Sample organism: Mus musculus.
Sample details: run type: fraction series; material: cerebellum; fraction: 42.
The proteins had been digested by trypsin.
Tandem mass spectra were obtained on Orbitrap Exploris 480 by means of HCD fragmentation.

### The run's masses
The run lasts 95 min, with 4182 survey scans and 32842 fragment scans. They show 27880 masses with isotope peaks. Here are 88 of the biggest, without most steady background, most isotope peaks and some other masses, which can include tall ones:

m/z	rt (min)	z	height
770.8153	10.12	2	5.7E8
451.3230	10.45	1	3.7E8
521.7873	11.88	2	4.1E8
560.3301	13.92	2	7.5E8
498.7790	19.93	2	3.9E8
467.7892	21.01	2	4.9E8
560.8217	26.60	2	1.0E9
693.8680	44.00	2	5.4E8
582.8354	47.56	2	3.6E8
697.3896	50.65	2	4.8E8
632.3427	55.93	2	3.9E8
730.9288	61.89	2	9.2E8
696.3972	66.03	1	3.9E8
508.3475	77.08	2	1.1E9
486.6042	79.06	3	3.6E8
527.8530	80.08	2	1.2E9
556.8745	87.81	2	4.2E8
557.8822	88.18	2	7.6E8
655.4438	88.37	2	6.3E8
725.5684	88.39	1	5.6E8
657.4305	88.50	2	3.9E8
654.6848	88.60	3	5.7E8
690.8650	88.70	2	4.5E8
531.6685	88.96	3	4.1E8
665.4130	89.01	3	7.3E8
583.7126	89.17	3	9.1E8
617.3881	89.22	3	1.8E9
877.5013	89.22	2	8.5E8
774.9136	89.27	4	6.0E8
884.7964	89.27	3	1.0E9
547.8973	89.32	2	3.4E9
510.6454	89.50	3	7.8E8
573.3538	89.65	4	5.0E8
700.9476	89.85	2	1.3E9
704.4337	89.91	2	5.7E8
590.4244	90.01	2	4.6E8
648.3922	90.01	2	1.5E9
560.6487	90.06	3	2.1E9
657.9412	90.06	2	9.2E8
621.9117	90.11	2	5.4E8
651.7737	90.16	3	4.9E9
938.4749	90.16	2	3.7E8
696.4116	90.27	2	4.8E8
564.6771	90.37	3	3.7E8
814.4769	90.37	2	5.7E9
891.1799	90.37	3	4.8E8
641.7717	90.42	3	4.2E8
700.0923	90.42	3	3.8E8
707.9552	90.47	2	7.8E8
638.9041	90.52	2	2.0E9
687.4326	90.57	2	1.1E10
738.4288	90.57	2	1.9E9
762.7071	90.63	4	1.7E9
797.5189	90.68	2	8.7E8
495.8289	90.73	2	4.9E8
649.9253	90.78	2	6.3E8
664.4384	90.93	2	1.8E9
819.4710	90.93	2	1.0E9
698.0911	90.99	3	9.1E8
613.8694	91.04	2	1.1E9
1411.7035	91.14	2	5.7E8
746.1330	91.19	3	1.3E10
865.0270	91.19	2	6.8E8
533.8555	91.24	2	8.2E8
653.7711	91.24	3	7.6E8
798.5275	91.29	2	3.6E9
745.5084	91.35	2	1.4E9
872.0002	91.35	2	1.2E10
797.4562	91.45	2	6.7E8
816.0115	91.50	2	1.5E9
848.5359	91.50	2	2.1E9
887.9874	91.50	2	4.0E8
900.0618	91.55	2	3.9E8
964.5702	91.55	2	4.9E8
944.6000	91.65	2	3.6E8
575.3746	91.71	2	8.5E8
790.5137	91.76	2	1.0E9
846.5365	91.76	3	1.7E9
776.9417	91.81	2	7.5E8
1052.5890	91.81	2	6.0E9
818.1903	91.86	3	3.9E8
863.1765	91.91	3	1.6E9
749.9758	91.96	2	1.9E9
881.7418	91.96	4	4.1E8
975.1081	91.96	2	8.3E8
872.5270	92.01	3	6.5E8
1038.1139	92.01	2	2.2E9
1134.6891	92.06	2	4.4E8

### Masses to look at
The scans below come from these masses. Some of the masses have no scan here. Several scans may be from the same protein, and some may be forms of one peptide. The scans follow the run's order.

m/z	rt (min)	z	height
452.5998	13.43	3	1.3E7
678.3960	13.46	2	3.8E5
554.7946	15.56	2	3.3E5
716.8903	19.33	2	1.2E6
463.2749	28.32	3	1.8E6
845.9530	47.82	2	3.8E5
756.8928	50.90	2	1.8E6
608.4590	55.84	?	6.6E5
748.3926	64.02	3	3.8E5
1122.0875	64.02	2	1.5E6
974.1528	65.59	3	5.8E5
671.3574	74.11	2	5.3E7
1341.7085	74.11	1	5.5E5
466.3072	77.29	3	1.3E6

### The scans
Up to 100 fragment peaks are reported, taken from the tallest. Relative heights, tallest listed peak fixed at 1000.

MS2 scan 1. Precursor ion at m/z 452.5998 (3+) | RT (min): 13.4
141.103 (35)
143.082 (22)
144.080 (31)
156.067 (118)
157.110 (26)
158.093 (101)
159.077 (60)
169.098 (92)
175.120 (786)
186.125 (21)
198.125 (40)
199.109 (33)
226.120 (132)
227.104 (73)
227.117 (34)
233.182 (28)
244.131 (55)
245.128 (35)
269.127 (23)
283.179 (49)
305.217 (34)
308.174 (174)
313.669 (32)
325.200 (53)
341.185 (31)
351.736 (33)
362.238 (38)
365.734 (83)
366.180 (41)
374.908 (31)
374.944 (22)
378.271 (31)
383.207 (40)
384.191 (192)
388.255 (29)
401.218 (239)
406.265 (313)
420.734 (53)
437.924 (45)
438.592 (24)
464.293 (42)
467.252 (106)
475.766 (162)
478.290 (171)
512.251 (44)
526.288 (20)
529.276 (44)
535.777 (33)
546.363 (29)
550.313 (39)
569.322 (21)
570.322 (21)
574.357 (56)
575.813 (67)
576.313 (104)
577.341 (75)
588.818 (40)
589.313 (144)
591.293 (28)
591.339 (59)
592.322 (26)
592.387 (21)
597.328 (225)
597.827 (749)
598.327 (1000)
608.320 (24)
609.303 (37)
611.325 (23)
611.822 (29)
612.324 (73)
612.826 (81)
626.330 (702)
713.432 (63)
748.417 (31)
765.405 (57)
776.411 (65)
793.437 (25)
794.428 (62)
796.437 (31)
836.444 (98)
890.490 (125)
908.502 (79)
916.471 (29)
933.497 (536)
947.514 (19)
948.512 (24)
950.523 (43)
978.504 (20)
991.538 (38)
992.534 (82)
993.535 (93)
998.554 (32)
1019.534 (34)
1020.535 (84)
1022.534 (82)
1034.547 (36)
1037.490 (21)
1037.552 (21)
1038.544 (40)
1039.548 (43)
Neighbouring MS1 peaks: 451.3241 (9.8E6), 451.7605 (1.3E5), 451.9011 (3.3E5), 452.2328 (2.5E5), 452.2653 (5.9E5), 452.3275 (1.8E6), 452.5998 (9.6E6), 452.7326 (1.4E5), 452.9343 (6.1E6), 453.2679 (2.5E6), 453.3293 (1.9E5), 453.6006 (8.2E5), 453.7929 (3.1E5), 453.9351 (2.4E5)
Best candidate: [TMTpro]-TPARPQPER, 99%
Source protein: H1.10 linker histone (H1f10, A0A991ENW0)
Ions assigned: 141.103 = internal PA-28 | 157.110 = y1-18 | 158.093 = y1-17 | 169.098 = internal PA | 175.120 = y1 | 198.125 = internal PQ-28 | 199.109 = internal PE-28 | 226.120 = internal PQ | 227.104 = internal PE | 305.217 = cleaved tag | 313.669 = y5^2 | 325.200 = internal PAR | 365.734 = b4^2 | 378.271 = a1 | 383.207 = y3-18 | 384.191 = y3-17 | 401.218 = y3 | 406.265 = b1 | 467.252 = y8-17^2 | 475.766 = y8^2 | 478.290 = b6^2 | 512.251 = y4-17 | 529.276 = y4 | 546.363 = a3 | 550.313 = internal PARPQ | 574.357 = b3 | 591.339 = b8^2 | 608.320 = y5-18 | 609.303 = y5-17 | 626.330 = y5 | 713.432 = b4-17 | 765.405 = y6-17 | 836.444 = y7-17 | 933.497 = y8-17 | 950.523 = y8

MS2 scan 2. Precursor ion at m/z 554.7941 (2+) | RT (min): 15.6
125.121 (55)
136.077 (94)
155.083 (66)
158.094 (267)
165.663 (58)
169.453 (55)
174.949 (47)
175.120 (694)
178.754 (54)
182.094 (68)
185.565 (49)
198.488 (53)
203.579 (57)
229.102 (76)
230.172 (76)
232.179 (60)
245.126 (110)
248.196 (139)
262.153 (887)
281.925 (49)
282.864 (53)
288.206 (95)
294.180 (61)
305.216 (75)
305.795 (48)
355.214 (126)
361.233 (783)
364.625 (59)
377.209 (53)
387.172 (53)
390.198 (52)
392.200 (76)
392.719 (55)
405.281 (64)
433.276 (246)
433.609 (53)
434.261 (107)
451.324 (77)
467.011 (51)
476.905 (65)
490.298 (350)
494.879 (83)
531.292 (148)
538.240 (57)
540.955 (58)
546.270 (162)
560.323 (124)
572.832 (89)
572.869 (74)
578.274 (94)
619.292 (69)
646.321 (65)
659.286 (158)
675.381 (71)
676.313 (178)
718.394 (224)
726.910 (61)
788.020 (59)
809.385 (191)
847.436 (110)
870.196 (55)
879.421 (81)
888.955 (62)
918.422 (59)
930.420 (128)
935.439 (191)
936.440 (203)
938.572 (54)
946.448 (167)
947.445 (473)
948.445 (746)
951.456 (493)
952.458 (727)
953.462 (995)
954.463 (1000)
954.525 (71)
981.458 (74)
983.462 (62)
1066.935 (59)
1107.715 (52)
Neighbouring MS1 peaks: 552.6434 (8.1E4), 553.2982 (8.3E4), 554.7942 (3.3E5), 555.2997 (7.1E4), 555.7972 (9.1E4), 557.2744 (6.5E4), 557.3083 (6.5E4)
Best candidate: [TMTpro]-QGPMESR, 99%
Source protein: Oxysterol-binding protein-related protein 10 (Osbpl10, S4R1M9)
Ions assigned: 158.094 = y1-17 | 175.120 = y1 | 245.126 = y2-17 | 262.153 = y2 | 305.216 = cleaved tag | 405.281 = a1 | 433.276 = b1 | 490.298 = b2 | 619.292 = y5 | 659.286 = y6-17 | 676.313 = y6 | 718.394 = b4 | 847.436 = b5

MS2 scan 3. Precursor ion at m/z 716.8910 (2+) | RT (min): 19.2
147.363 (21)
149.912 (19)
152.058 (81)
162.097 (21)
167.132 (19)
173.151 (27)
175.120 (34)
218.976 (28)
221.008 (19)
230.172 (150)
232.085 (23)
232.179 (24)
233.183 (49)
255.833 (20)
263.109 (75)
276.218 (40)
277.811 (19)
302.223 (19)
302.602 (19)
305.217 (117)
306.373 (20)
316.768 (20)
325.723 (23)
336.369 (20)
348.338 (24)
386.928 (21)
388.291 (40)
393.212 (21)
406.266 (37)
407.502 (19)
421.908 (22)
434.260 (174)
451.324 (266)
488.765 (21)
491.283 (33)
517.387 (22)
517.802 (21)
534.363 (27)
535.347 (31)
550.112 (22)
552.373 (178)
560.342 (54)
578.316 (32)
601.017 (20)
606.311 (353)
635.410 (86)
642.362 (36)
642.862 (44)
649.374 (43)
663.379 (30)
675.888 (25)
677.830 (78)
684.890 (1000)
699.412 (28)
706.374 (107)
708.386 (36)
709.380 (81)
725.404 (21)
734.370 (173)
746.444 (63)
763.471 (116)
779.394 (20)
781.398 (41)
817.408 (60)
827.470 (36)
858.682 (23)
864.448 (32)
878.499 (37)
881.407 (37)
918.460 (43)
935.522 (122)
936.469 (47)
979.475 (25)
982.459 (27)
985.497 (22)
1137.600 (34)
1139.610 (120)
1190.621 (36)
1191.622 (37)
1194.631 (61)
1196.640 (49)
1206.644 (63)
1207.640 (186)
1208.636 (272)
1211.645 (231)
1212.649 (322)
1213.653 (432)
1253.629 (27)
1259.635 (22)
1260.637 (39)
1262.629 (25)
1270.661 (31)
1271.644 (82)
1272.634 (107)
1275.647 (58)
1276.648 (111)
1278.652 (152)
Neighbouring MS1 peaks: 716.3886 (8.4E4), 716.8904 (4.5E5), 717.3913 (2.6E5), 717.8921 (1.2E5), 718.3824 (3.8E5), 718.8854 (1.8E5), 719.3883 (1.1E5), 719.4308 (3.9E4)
Best candidate: [TMTpro]-EGDQM[Oxidation]TK[TMTpro], 99%
Source protein: Acyl-coenzyme A thioesterase 11 (Acot11, Q8VHQ9)
Ions assigned: 305.217 = cleaved tag | 406.266 = a1 | 434.260 = b1 | 451.324 = y1 | 491.283 = b2 | 534.363 = y2-18 | 535.347 = y2-17 | 552.373 = y2 | 578.316 = a3 | 606.311 = b3 | 635.410 = y3-64 | 684.890 = p-64^2 | 699.412 = y3 | 706.374 = a4 | 734.370 = b4 | 763.471 = y4-64 | 817.408 = b5-64 | 827.470 = y4 | 878.499 = y5-64 | 881.407 = b5 | 918.460 = b6-64 | 935.522 = y6-64 | 982.459 = b6

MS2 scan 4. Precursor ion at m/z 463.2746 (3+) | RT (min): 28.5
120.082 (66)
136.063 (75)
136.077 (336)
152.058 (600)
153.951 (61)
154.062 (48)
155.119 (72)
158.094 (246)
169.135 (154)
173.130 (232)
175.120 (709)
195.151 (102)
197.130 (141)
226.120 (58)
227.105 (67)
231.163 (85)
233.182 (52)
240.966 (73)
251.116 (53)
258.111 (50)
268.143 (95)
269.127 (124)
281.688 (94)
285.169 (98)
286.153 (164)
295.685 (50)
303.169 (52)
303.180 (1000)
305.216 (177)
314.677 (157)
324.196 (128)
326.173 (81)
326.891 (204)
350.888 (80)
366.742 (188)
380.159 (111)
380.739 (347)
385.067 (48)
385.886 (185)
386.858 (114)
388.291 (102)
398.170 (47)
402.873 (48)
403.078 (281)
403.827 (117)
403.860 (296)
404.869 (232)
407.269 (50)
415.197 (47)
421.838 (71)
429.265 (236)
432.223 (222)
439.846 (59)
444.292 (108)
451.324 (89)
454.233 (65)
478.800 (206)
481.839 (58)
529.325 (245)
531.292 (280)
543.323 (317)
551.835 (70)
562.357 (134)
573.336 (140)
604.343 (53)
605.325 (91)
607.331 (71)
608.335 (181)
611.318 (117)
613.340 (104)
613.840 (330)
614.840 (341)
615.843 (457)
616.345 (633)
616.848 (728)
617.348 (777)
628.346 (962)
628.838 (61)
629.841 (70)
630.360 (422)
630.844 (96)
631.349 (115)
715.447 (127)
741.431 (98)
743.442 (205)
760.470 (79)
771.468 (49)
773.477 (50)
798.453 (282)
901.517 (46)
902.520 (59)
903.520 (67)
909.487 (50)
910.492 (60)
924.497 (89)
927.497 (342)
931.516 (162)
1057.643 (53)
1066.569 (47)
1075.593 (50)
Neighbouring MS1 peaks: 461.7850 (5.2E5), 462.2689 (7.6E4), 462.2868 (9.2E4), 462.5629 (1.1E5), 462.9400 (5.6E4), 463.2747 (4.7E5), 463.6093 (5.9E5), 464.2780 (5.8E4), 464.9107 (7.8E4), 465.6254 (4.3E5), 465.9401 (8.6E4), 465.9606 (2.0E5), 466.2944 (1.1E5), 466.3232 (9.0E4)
Best candidate: [TMTpro]-REGLPVEQR, 99%
Source protein: Alpha-ketoglutarate-dependent dioxygenase FTO (Fto, Q8BGW1)
Ions assigned: 158.094 = y1-17 | 175.120 = y1 | 231.163 = b1^2 | 285.169 = y2-18 | 286.153 = y2-17 | 295.685 = b2^2 | 303.180 = y2 | 305.216 = cleaved tag | 314.677 = y5^2 | 324.196 = b3^2 | 326.173 = internal PVE | 380.739 = b4^2 | 415.197 = y3-17 | 429.265 = b5^2 | 432.223 = y3 | 454.233 = internal PVEQ | 478.800 = b6^2 | 531.292 = y4 | 543.323 = b7^2 | 573.336 = b2-17 | 611.318 = y5-17 | 628.346 = y5 | 630.360 = b3-17 | 741.431 = y6 | 743.442 = b4-17 | 760.470 = b4 | 798.453 = y7 | 909.487 = y8-18 | 927.497 = y8

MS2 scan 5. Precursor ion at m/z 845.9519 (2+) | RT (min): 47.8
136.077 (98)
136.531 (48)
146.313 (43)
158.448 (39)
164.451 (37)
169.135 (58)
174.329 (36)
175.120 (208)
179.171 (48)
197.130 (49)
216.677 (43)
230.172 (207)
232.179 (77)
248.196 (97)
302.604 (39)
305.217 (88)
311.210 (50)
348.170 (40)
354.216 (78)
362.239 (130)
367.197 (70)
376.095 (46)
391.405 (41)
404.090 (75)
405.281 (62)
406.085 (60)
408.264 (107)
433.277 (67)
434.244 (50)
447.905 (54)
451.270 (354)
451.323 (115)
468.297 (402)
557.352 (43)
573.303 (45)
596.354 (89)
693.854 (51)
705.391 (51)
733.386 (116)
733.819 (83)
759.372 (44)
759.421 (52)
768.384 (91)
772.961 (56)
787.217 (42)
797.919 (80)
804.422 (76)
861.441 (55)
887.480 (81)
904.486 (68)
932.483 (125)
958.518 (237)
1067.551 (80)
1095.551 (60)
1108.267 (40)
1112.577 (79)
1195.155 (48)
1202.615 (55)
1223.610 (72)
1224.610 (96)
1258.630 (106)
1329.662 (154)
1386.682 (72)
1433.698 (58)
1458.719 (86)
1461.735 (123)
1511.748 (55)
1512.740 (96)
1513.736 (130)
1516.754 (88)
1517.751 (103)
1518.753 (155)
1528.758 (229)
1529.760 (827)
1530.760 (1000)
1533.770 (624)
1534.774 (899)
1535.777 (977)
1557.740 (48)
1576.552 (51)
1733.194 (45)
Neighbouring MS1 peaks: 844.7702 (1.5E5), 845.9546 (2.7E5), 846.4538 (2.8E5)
Best candidate: [TMTpro]-GAGGGEAGAYQPPVR, 99%
Source protein: Mitoferrin-2 (Slc25a28, Q8R0Z5)
Ions assigned: 136.077 = imm. Y | 175.120 = y1 | 305.217 = cleaved tag | 354.216 = y3-17 | 362.239 = b1 | 405.281 = a2 | 433.277 = b2 | 451.270 = y4-17 | 468.297 = y4 | 596.354 = y5 | 705.391 = a6 | 733.386 = b6 | 759.421 = y6 | 804.422 = b7 | 861.441 = b8 | 887.480 = y8 | 904.486 = a9 | 932.483 = b9 | 958.518 = y9 | 1067.551 = a10 | 1095.551 = b10 | 1223.610 = b11 | 1224.610 = b11+i | 1258.630 = y13 | 1329.662 = y14

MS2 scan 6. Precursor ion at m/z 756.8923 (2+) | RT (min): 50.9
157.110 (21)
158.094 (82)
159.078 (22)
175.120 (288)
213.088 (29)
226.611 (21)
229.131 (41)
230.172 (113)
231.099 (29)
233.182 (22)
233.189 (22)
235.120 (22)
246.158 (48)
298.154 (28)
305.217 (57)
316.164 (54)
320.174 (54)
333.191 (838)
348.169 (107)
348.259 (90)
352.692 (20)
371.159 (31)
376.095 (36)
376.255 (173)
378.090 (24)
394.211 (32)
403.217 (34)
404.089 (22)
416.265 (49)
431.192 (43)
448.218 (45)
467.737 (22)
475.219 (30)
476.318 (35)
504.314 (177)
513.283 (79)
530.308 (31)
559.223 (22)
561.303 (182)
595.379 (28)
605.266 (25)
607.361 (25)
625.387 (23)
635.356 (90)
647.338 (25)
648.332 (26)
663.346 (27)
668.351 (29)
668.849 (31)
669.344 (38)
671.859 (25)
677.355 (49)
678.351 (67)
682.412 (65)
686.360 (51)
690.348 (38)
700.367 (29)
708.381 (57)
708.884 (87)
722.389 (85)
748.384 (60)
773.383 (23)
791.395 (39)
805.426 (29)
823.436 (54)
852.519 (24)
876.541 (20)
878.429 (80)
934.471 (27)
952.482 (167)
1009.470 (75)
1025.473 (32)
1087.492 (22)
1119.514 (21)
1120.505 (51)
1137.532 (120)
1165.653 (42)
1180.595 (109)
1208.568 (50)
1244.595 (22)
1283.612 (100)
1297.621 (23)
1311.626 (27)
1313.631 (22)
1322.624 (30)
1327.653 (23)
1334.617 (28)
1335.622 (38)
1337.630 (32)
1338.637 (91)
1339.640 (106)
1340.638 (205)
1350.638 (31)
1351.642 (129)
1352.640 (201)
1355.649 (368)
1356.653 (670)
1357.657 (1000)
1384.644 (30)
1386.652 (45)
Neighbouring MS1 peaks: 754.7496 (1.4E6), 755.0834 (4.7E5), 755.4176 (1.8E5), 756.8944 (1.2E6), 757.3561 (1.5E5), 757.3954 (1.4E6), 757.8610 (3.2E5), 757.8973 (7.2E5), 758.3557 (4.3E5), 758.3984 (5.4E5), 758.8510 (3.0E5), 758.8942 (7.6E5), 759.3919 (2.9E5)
Best candidate: [TMTpro]-AQMSTEIDSAR, 99%
Source protein: Telomere-associated protein RIF1 (Rif1, Q6PR54)
Ions assigned: 157.110 = y1-18 | 158.094 = y1-17 | 175.120 = y1 | 229.131 = y2-17 | 246.158 = y2 | 305.217 = cleaved tag | 316.164 = y3-17 | 333.191 = y3 | 348.259 = a1 | 376.255 = b1 | 431.192 = y4-17 | 448.218 = y4 | 476.318 = a2 | 504.314 = b2 | 561.303 = y5 | 607.361 = a3 | 635.356 = b3 | 690.348 = y6 | 722.389 = b4 | 748.384 = p-17^2 | 773.383 = y7-18 | 791.395 = y7 | 805.426 = b5-18 | 823.436 = b5 | 878.429 = y8 | 934.471 = b6-18 | 952.482 = b6 | 1009.470 = y9 | 1119.514 = y10-18 | 1120.505 = y10-17 | 1137.532 = y10 | 1180.595 = b8

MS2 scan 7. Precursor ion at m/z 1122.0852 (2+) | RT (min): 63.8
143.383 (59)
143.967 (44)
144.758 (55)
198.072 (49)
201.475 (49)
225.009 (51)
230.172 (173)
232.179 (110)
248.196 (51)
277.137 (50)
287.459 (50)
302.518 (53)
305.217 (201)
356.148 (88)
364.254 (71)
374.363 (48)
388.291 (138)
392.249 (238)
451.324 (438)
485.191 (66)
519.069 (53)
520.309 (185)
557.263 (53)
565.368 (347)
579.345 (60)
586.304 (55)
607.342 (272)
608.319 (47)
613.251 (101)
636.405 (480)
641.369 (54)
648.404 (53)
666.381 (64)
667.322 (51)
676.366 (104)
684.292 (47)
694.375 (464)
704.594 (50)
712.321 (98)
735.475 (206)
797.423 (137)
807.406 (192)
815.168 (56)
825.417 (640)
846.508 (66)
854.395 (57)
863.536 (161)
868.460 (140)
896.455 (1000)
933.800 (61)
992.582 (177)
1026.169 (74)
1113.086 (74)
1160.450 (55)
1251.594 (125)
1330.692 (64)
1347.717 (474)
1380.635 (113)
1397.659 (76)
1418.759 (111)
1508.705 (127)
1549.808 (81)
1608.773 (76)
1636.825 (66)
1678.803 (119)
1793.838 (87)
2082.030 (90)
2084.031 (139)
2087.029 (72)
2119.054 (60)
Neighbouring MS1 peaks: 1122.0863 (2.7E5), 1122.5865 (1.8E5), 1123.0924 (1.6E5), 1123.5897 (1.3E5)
Best candidate: [TMTpro]-SQSSMAPEEEQVANK[TMTpro], 99%
Source protein: SWI/SNF-related matrix-associated actin-dependent regulator of chromatin subfamily E member 1 (Smarce1, O54941)
Ions assigned: 305.217 = cleaved tag | 356.148 = internal PEE | 364.254 = a1 | 392.249 = b1 | 451.324 = y1 | 485.191 = internal PEEE | 520.309 = b2 | 565.368 = y2 | 579.345 = a3 | 607.342 = b3 | 613.251 = internal PEEEQ | 636.405 = y3 | 666.381 = a4 | 676.366 = b4-18 | 694.375 = b4 | 712.321 = internal PEEEQV | 735.475 = y4 | 797.423 = a5 | 807.406 = b5-18 | 825.417 = b5 | 846.508 = y5-17 | 863.536 = y5 | 868.460 = a6 | 896.455 = b6 | 992.582 = y6 | 1113.086 = p-18^2 | 1251.594 = b9 | 1330.692 = y9-17 | 1347.717 = y9 | 1380.635 = b10 | 1418.759 = y10 | 1508.705 = b11 | 1549.808 = y11 | 1636.825 = y12 | 1678.803 = b13

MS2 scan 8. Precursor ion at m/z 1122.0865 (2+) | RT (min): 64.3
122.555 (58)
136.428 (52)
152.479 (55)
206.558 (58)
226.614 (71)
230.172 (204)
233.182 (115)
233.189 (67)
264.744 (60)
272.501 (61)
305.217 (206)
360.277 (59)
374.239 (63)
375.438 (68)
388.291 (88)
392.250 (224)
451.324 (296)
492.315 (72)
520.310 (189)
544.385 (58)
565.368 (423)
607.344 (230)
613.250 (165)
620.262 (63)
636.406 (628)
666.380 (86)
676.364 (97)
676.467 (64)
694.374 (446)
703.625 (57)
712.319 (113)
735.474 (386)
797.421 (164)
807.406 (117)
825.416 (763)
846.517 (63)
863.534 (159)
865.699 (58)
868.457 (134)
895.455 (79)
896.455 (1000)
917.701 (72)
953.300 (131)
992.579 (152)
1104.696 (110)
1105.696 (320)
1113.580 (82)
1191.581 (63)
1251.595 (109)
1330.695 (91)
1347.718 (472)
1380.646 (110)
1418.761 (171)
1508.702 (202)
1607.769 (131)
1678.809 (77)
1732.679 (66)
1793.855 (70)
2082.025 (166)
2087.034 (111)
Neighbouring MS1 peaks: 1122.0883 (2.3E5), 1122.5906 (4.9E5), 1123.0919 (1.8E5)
The same precursor as scan 7. Shared peaks include scan 7's y1, y2, y3, y4, y5, y6, y9 and y10.
Best candidate: [TMTpro]-SQSSMAPEEEQVANK[TMTpro], 99%
Source protein: SWI/SNF-related matrix-associated actin-dependent regulator of chromatin subfamily E member 1 (Smarce1, O54941)
Ions assigned: 305.217 = cleaved tag | 392.250 = b1 | 451.324 = y1 | 492.315 = a2 | 520.310 = b2 | 565.368 = y2 | 607.344 = b3 | 613.250 = internal PEEEQ | 636.406 = y3 | 666.380 = a4 | 676.364 = b4-18 | 694.374 = b4 | 712.319 = internal PEEEQV | 735.474 = y4 | 797.421 = a5 | 807.406 = b5-18 | 825.416 = b5 | 863.534 = y5 | 868.457 = a6 | 896.455 = b6 | 992.579 = y6 | 1113.580 = p-17^2 | 1251.595 = b9 | 1330.695 = y9-17 | 1347.718 = y9 | 1380.646 = b10 | 1418.761 = y10 | 1508.702 = b11 | 1607.769 = b12 | 1678.809 = b13

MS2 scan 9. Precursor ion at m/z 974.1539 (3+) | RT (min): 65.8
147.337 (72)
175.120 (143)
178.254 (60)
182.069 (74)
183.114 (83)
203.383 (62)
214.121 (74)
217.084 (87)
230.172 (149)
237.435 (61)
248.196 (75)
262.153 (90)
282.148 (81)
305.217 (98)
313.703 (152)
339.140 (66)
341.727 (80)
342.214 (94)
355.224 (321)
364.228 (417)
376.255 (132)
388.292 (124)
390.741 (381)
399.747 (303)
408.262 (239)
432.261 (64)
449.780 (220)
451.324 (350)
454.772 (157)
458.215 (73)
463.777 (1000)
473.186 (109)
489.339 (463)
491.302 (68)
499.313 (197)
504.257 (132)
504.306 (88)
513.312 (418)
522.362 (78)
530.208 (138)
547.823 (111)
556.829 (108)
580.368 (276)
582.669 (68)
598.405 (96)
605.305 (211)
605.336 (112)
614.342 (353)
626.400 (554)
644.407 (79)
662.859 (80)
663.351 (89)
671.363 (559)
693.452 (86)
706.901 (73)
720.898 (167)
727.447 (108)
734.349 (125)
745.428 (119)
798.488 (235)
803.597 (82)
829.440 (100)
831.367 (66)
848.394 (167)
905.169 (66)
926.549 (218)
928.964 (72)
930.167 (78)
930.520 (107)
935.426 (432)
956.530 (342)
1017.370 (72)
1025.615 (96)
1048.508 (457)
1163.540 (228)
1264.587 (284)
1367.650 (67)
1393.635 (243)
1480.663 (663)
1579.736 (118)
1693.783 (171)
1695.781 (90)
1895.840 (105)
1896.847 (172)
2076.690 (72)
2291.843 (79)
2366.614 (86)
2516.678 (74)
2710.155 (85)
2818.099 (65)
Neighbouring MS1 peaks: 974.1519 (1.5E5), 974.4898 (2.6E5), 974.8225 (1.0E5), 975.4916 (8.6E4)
Best candidate: [TMTpro]-ALHTAQVSDNVSETDISNETQNSR, 99%
Source protein: Rab effector MyRIP (Myrip, Q8K3I4)
Ions assigned: 175.120 = y1 | 214.121 = internal NV | 217.084 = internal SE | 262.153 = y2 | 305.217 = cleaved tag | 313.703 = b3^2 | 355.224 = b4-18^2 | 364.228 = b4^2 | 376.255 = b1 | 390.741 = b5-18^2 | 399.747 = b5^2 | 454.772 = b6-18^2 | 463.777 = b6^2 | 489.339 = b2 | 504.257 = y4 | 504.306 = b7-18^2 | 513.312 = b7^2 | 547.823 = b8-18^2 | 556.829 = b8^2 | 598.405 = a3 | 605.305 = y5 | 605.336 = b9-18^2 | 614.342 = b9^2 | 626.400 = b3 | 671.363 = b10^2 | 720.898 = b11^2 | 727.447 = b4 | 734.349 = y6 | 798.488 = b5 | 831.367 = y7-17 | 848.394 = y7 | 926.549 = b6 | 935.426 = y8 | 1025.615 = b7 | 1048.508 = y9 | 1163.540 = y10 | 1264.587 = y11 | 1393.635 = y12 | 1480.663 = y13 | 1579.736 = y14 | 1693.783 = y15 | 1895.840 = y17 | 1896.847 = y17+i

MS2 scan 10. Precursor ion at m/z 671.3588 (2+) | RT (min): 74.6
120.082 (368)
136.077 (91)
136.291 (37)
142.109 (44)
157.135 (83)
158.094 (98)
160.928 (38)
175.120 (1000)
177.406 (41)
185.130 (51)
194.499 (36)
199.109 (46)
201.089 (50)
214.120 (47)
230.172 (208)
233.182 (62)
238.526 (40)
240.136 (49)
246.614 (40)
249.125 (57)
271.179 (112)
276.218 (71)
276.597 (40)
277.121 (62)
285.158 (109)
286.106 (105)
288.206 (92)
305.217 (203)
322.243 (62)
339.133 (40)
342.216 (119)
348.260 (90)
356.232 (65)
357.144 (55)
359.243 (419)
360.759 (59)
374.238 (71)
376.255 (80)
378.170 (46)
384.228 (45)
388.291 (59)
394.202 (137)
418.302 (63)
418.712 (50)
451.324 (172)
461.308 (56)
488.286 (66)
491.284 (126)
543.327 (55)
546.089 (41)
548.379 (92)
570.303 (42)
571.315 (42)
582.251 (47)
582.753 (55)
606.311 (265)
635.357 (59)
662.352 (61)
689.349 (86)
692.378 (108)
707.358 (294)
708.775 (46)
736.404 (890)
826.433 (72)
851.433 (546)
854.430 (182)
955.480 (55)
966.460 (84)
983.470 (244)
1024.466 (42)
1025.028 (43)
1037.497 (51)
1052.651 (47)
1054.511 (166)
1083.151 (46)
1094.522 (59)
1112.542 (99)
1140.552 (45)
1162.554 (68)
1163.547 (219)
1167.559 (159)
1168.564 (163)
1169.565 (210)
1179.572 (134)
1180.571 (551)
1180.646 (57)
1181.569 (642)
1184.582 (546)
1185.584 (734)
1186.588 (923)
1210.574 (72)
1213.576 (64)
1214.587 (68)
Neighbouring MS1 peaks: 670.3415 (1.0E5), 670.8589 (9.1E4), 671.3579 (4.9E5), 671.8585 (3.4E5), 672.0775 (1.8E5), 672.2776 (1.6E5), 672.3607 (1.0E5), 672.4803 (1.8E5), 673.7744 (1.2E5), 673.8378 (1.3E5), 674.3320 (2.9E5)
Best candidate: [TMTpro]-ADDTFEALR, 99%
Source protein: Elongin-B (Elob, P62869)
Ions assigned: 120.082 = imm. F | 158.094 = y1-17 | 175.120 = y1 | 271.179 = y2-17 | 288.206 = y2 | 305.217 = cleaved tag | 342.216 = y3-17 | 348.260 = a1 | 359.243 = y3 | 376.255 = b1 | 378.170 = internal TFE | 488.286 = y4 | 491.284 = b2 | 606.311 = b3 | 635.357 = y5 | 662.352 = p-18^2 | 689.349 = b4-18 | 707.358 = b4 | 736.404 = y6 | 826.433 = a5 | 851.433 = y7 | 854.430 = b5 | 955.480 = a6 | 966.460 = y8 | 983.470 = b6 | 1054.511 = b7

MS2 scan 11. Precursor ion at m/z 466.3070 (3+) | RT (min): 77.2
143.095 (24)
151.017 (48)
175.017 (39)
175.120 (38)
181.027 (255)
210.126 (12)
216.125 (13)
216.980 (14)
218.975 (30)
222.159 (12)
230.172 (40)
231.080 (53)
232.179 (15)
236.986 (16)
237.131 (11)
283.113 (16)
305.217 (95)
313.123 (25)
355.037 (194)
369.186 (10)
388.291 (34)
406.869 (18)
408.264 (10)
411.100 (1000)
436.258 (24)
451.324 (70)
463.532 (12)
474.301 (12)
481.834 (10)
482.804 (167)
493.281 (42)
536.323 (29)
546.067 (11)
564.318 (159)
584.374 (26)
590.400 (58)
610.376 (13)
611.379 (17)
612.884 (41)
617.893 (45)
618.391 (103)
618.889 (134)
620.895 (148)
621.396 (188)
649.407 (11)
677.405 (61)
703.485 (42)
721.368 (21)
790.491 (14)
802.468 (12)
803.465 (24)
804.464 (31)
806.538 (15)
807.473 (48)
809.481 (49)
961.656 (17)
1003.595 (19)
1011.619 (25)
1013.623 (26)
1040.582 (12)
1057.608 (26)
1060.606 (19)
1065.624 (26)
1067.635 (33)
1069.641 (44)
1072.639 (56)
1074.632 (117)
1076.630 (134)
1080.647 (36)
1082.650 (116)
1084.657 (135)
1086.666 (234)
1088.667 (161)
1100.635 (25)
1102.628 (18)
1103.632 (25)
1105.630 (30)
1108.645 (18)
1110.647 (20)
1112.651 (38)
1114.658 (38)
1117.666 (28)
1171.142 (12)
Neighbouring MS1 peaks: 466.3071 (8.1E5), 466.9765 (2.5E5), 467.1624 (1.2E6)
Best candidate: [TMTpro]-MGAILRK[TMTpro], 90%
Source protein: Ornithine aminotransferase, mitochondrial (Oat, P29758)
Ions assigned: 305.217 = cleaved tag | 408.264 = a1 | 436.258 = b1 | 451.324 = y1 | 493.281 = b2 | 536.323 = a3 | 564.318 = b3 | 590.400 = y2-17 | 649.407 = a4 | 677.405 = b4 | 703.485 = y3-17 | 790.491 = b5 | 961.656 = y6

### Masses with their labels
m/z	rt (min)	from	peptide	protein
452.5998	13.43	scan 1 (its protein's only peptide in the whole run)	[TMTpro]-TPARPQPER	H1f10 (rests on one peptide)
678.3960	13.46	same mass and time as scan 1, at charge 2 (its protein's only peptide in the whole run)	[TMTpro]-TPARPQPER	H1f10 (rests on one peptide)
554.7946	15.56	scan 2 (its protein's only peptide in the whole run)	[TMTpro]-QGPMESR	Osbpl10 (rests on one peptide)
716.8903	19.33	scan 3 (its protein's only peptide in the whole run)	[TMTpro]-EGDQM[Oxidation]TK[TMTpro]	Acot11 (rests on one peptide)
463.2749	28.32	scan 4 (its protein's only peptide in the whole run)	[TMTpro]-REGLPVEQR	Fto (rests on one peptide)
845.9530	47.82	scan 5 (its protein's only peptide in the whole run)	[TMTpro]-GAGGGEAGAYQPPVR	Slc25a28 (rests on one peptide)
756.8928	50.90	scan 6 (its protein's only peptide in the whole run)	[TMTpro]-AQMSTEIDSAR	Rif1 (rests on one peptide)
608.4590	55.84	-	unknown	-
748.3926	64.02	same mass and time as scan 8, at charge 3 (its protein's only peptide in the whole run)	[TMTpro]-SQSSMAPEEEQVANK[TMTpro]	Smarce1 (rests on one peptide)
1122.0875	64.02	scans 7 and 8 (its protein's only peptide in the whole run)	[TMTpro]-SQSSMAPEEEQVANK[TMTpro]	Smarce1 (rests on one peptide)
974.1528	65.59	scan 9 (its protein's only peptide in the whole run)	[TMTpro]-ALHTAQVSDNVSETDISNETQNSR	Myrip (rests on one peptide)
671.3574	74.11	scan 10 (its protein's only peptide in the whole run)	[TMTpro]-ADDTFEALR	Elob (rests on one peptide)
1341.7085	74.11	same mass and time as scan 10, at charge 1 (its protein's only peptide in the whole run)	[TMTpro]-ADDTFEALR	Elob (rests on one peptide)
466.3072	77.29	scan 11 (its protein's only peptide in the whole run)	[TMTpro]-MGAILRK[TMTpro]	Oat (rests on one peptide)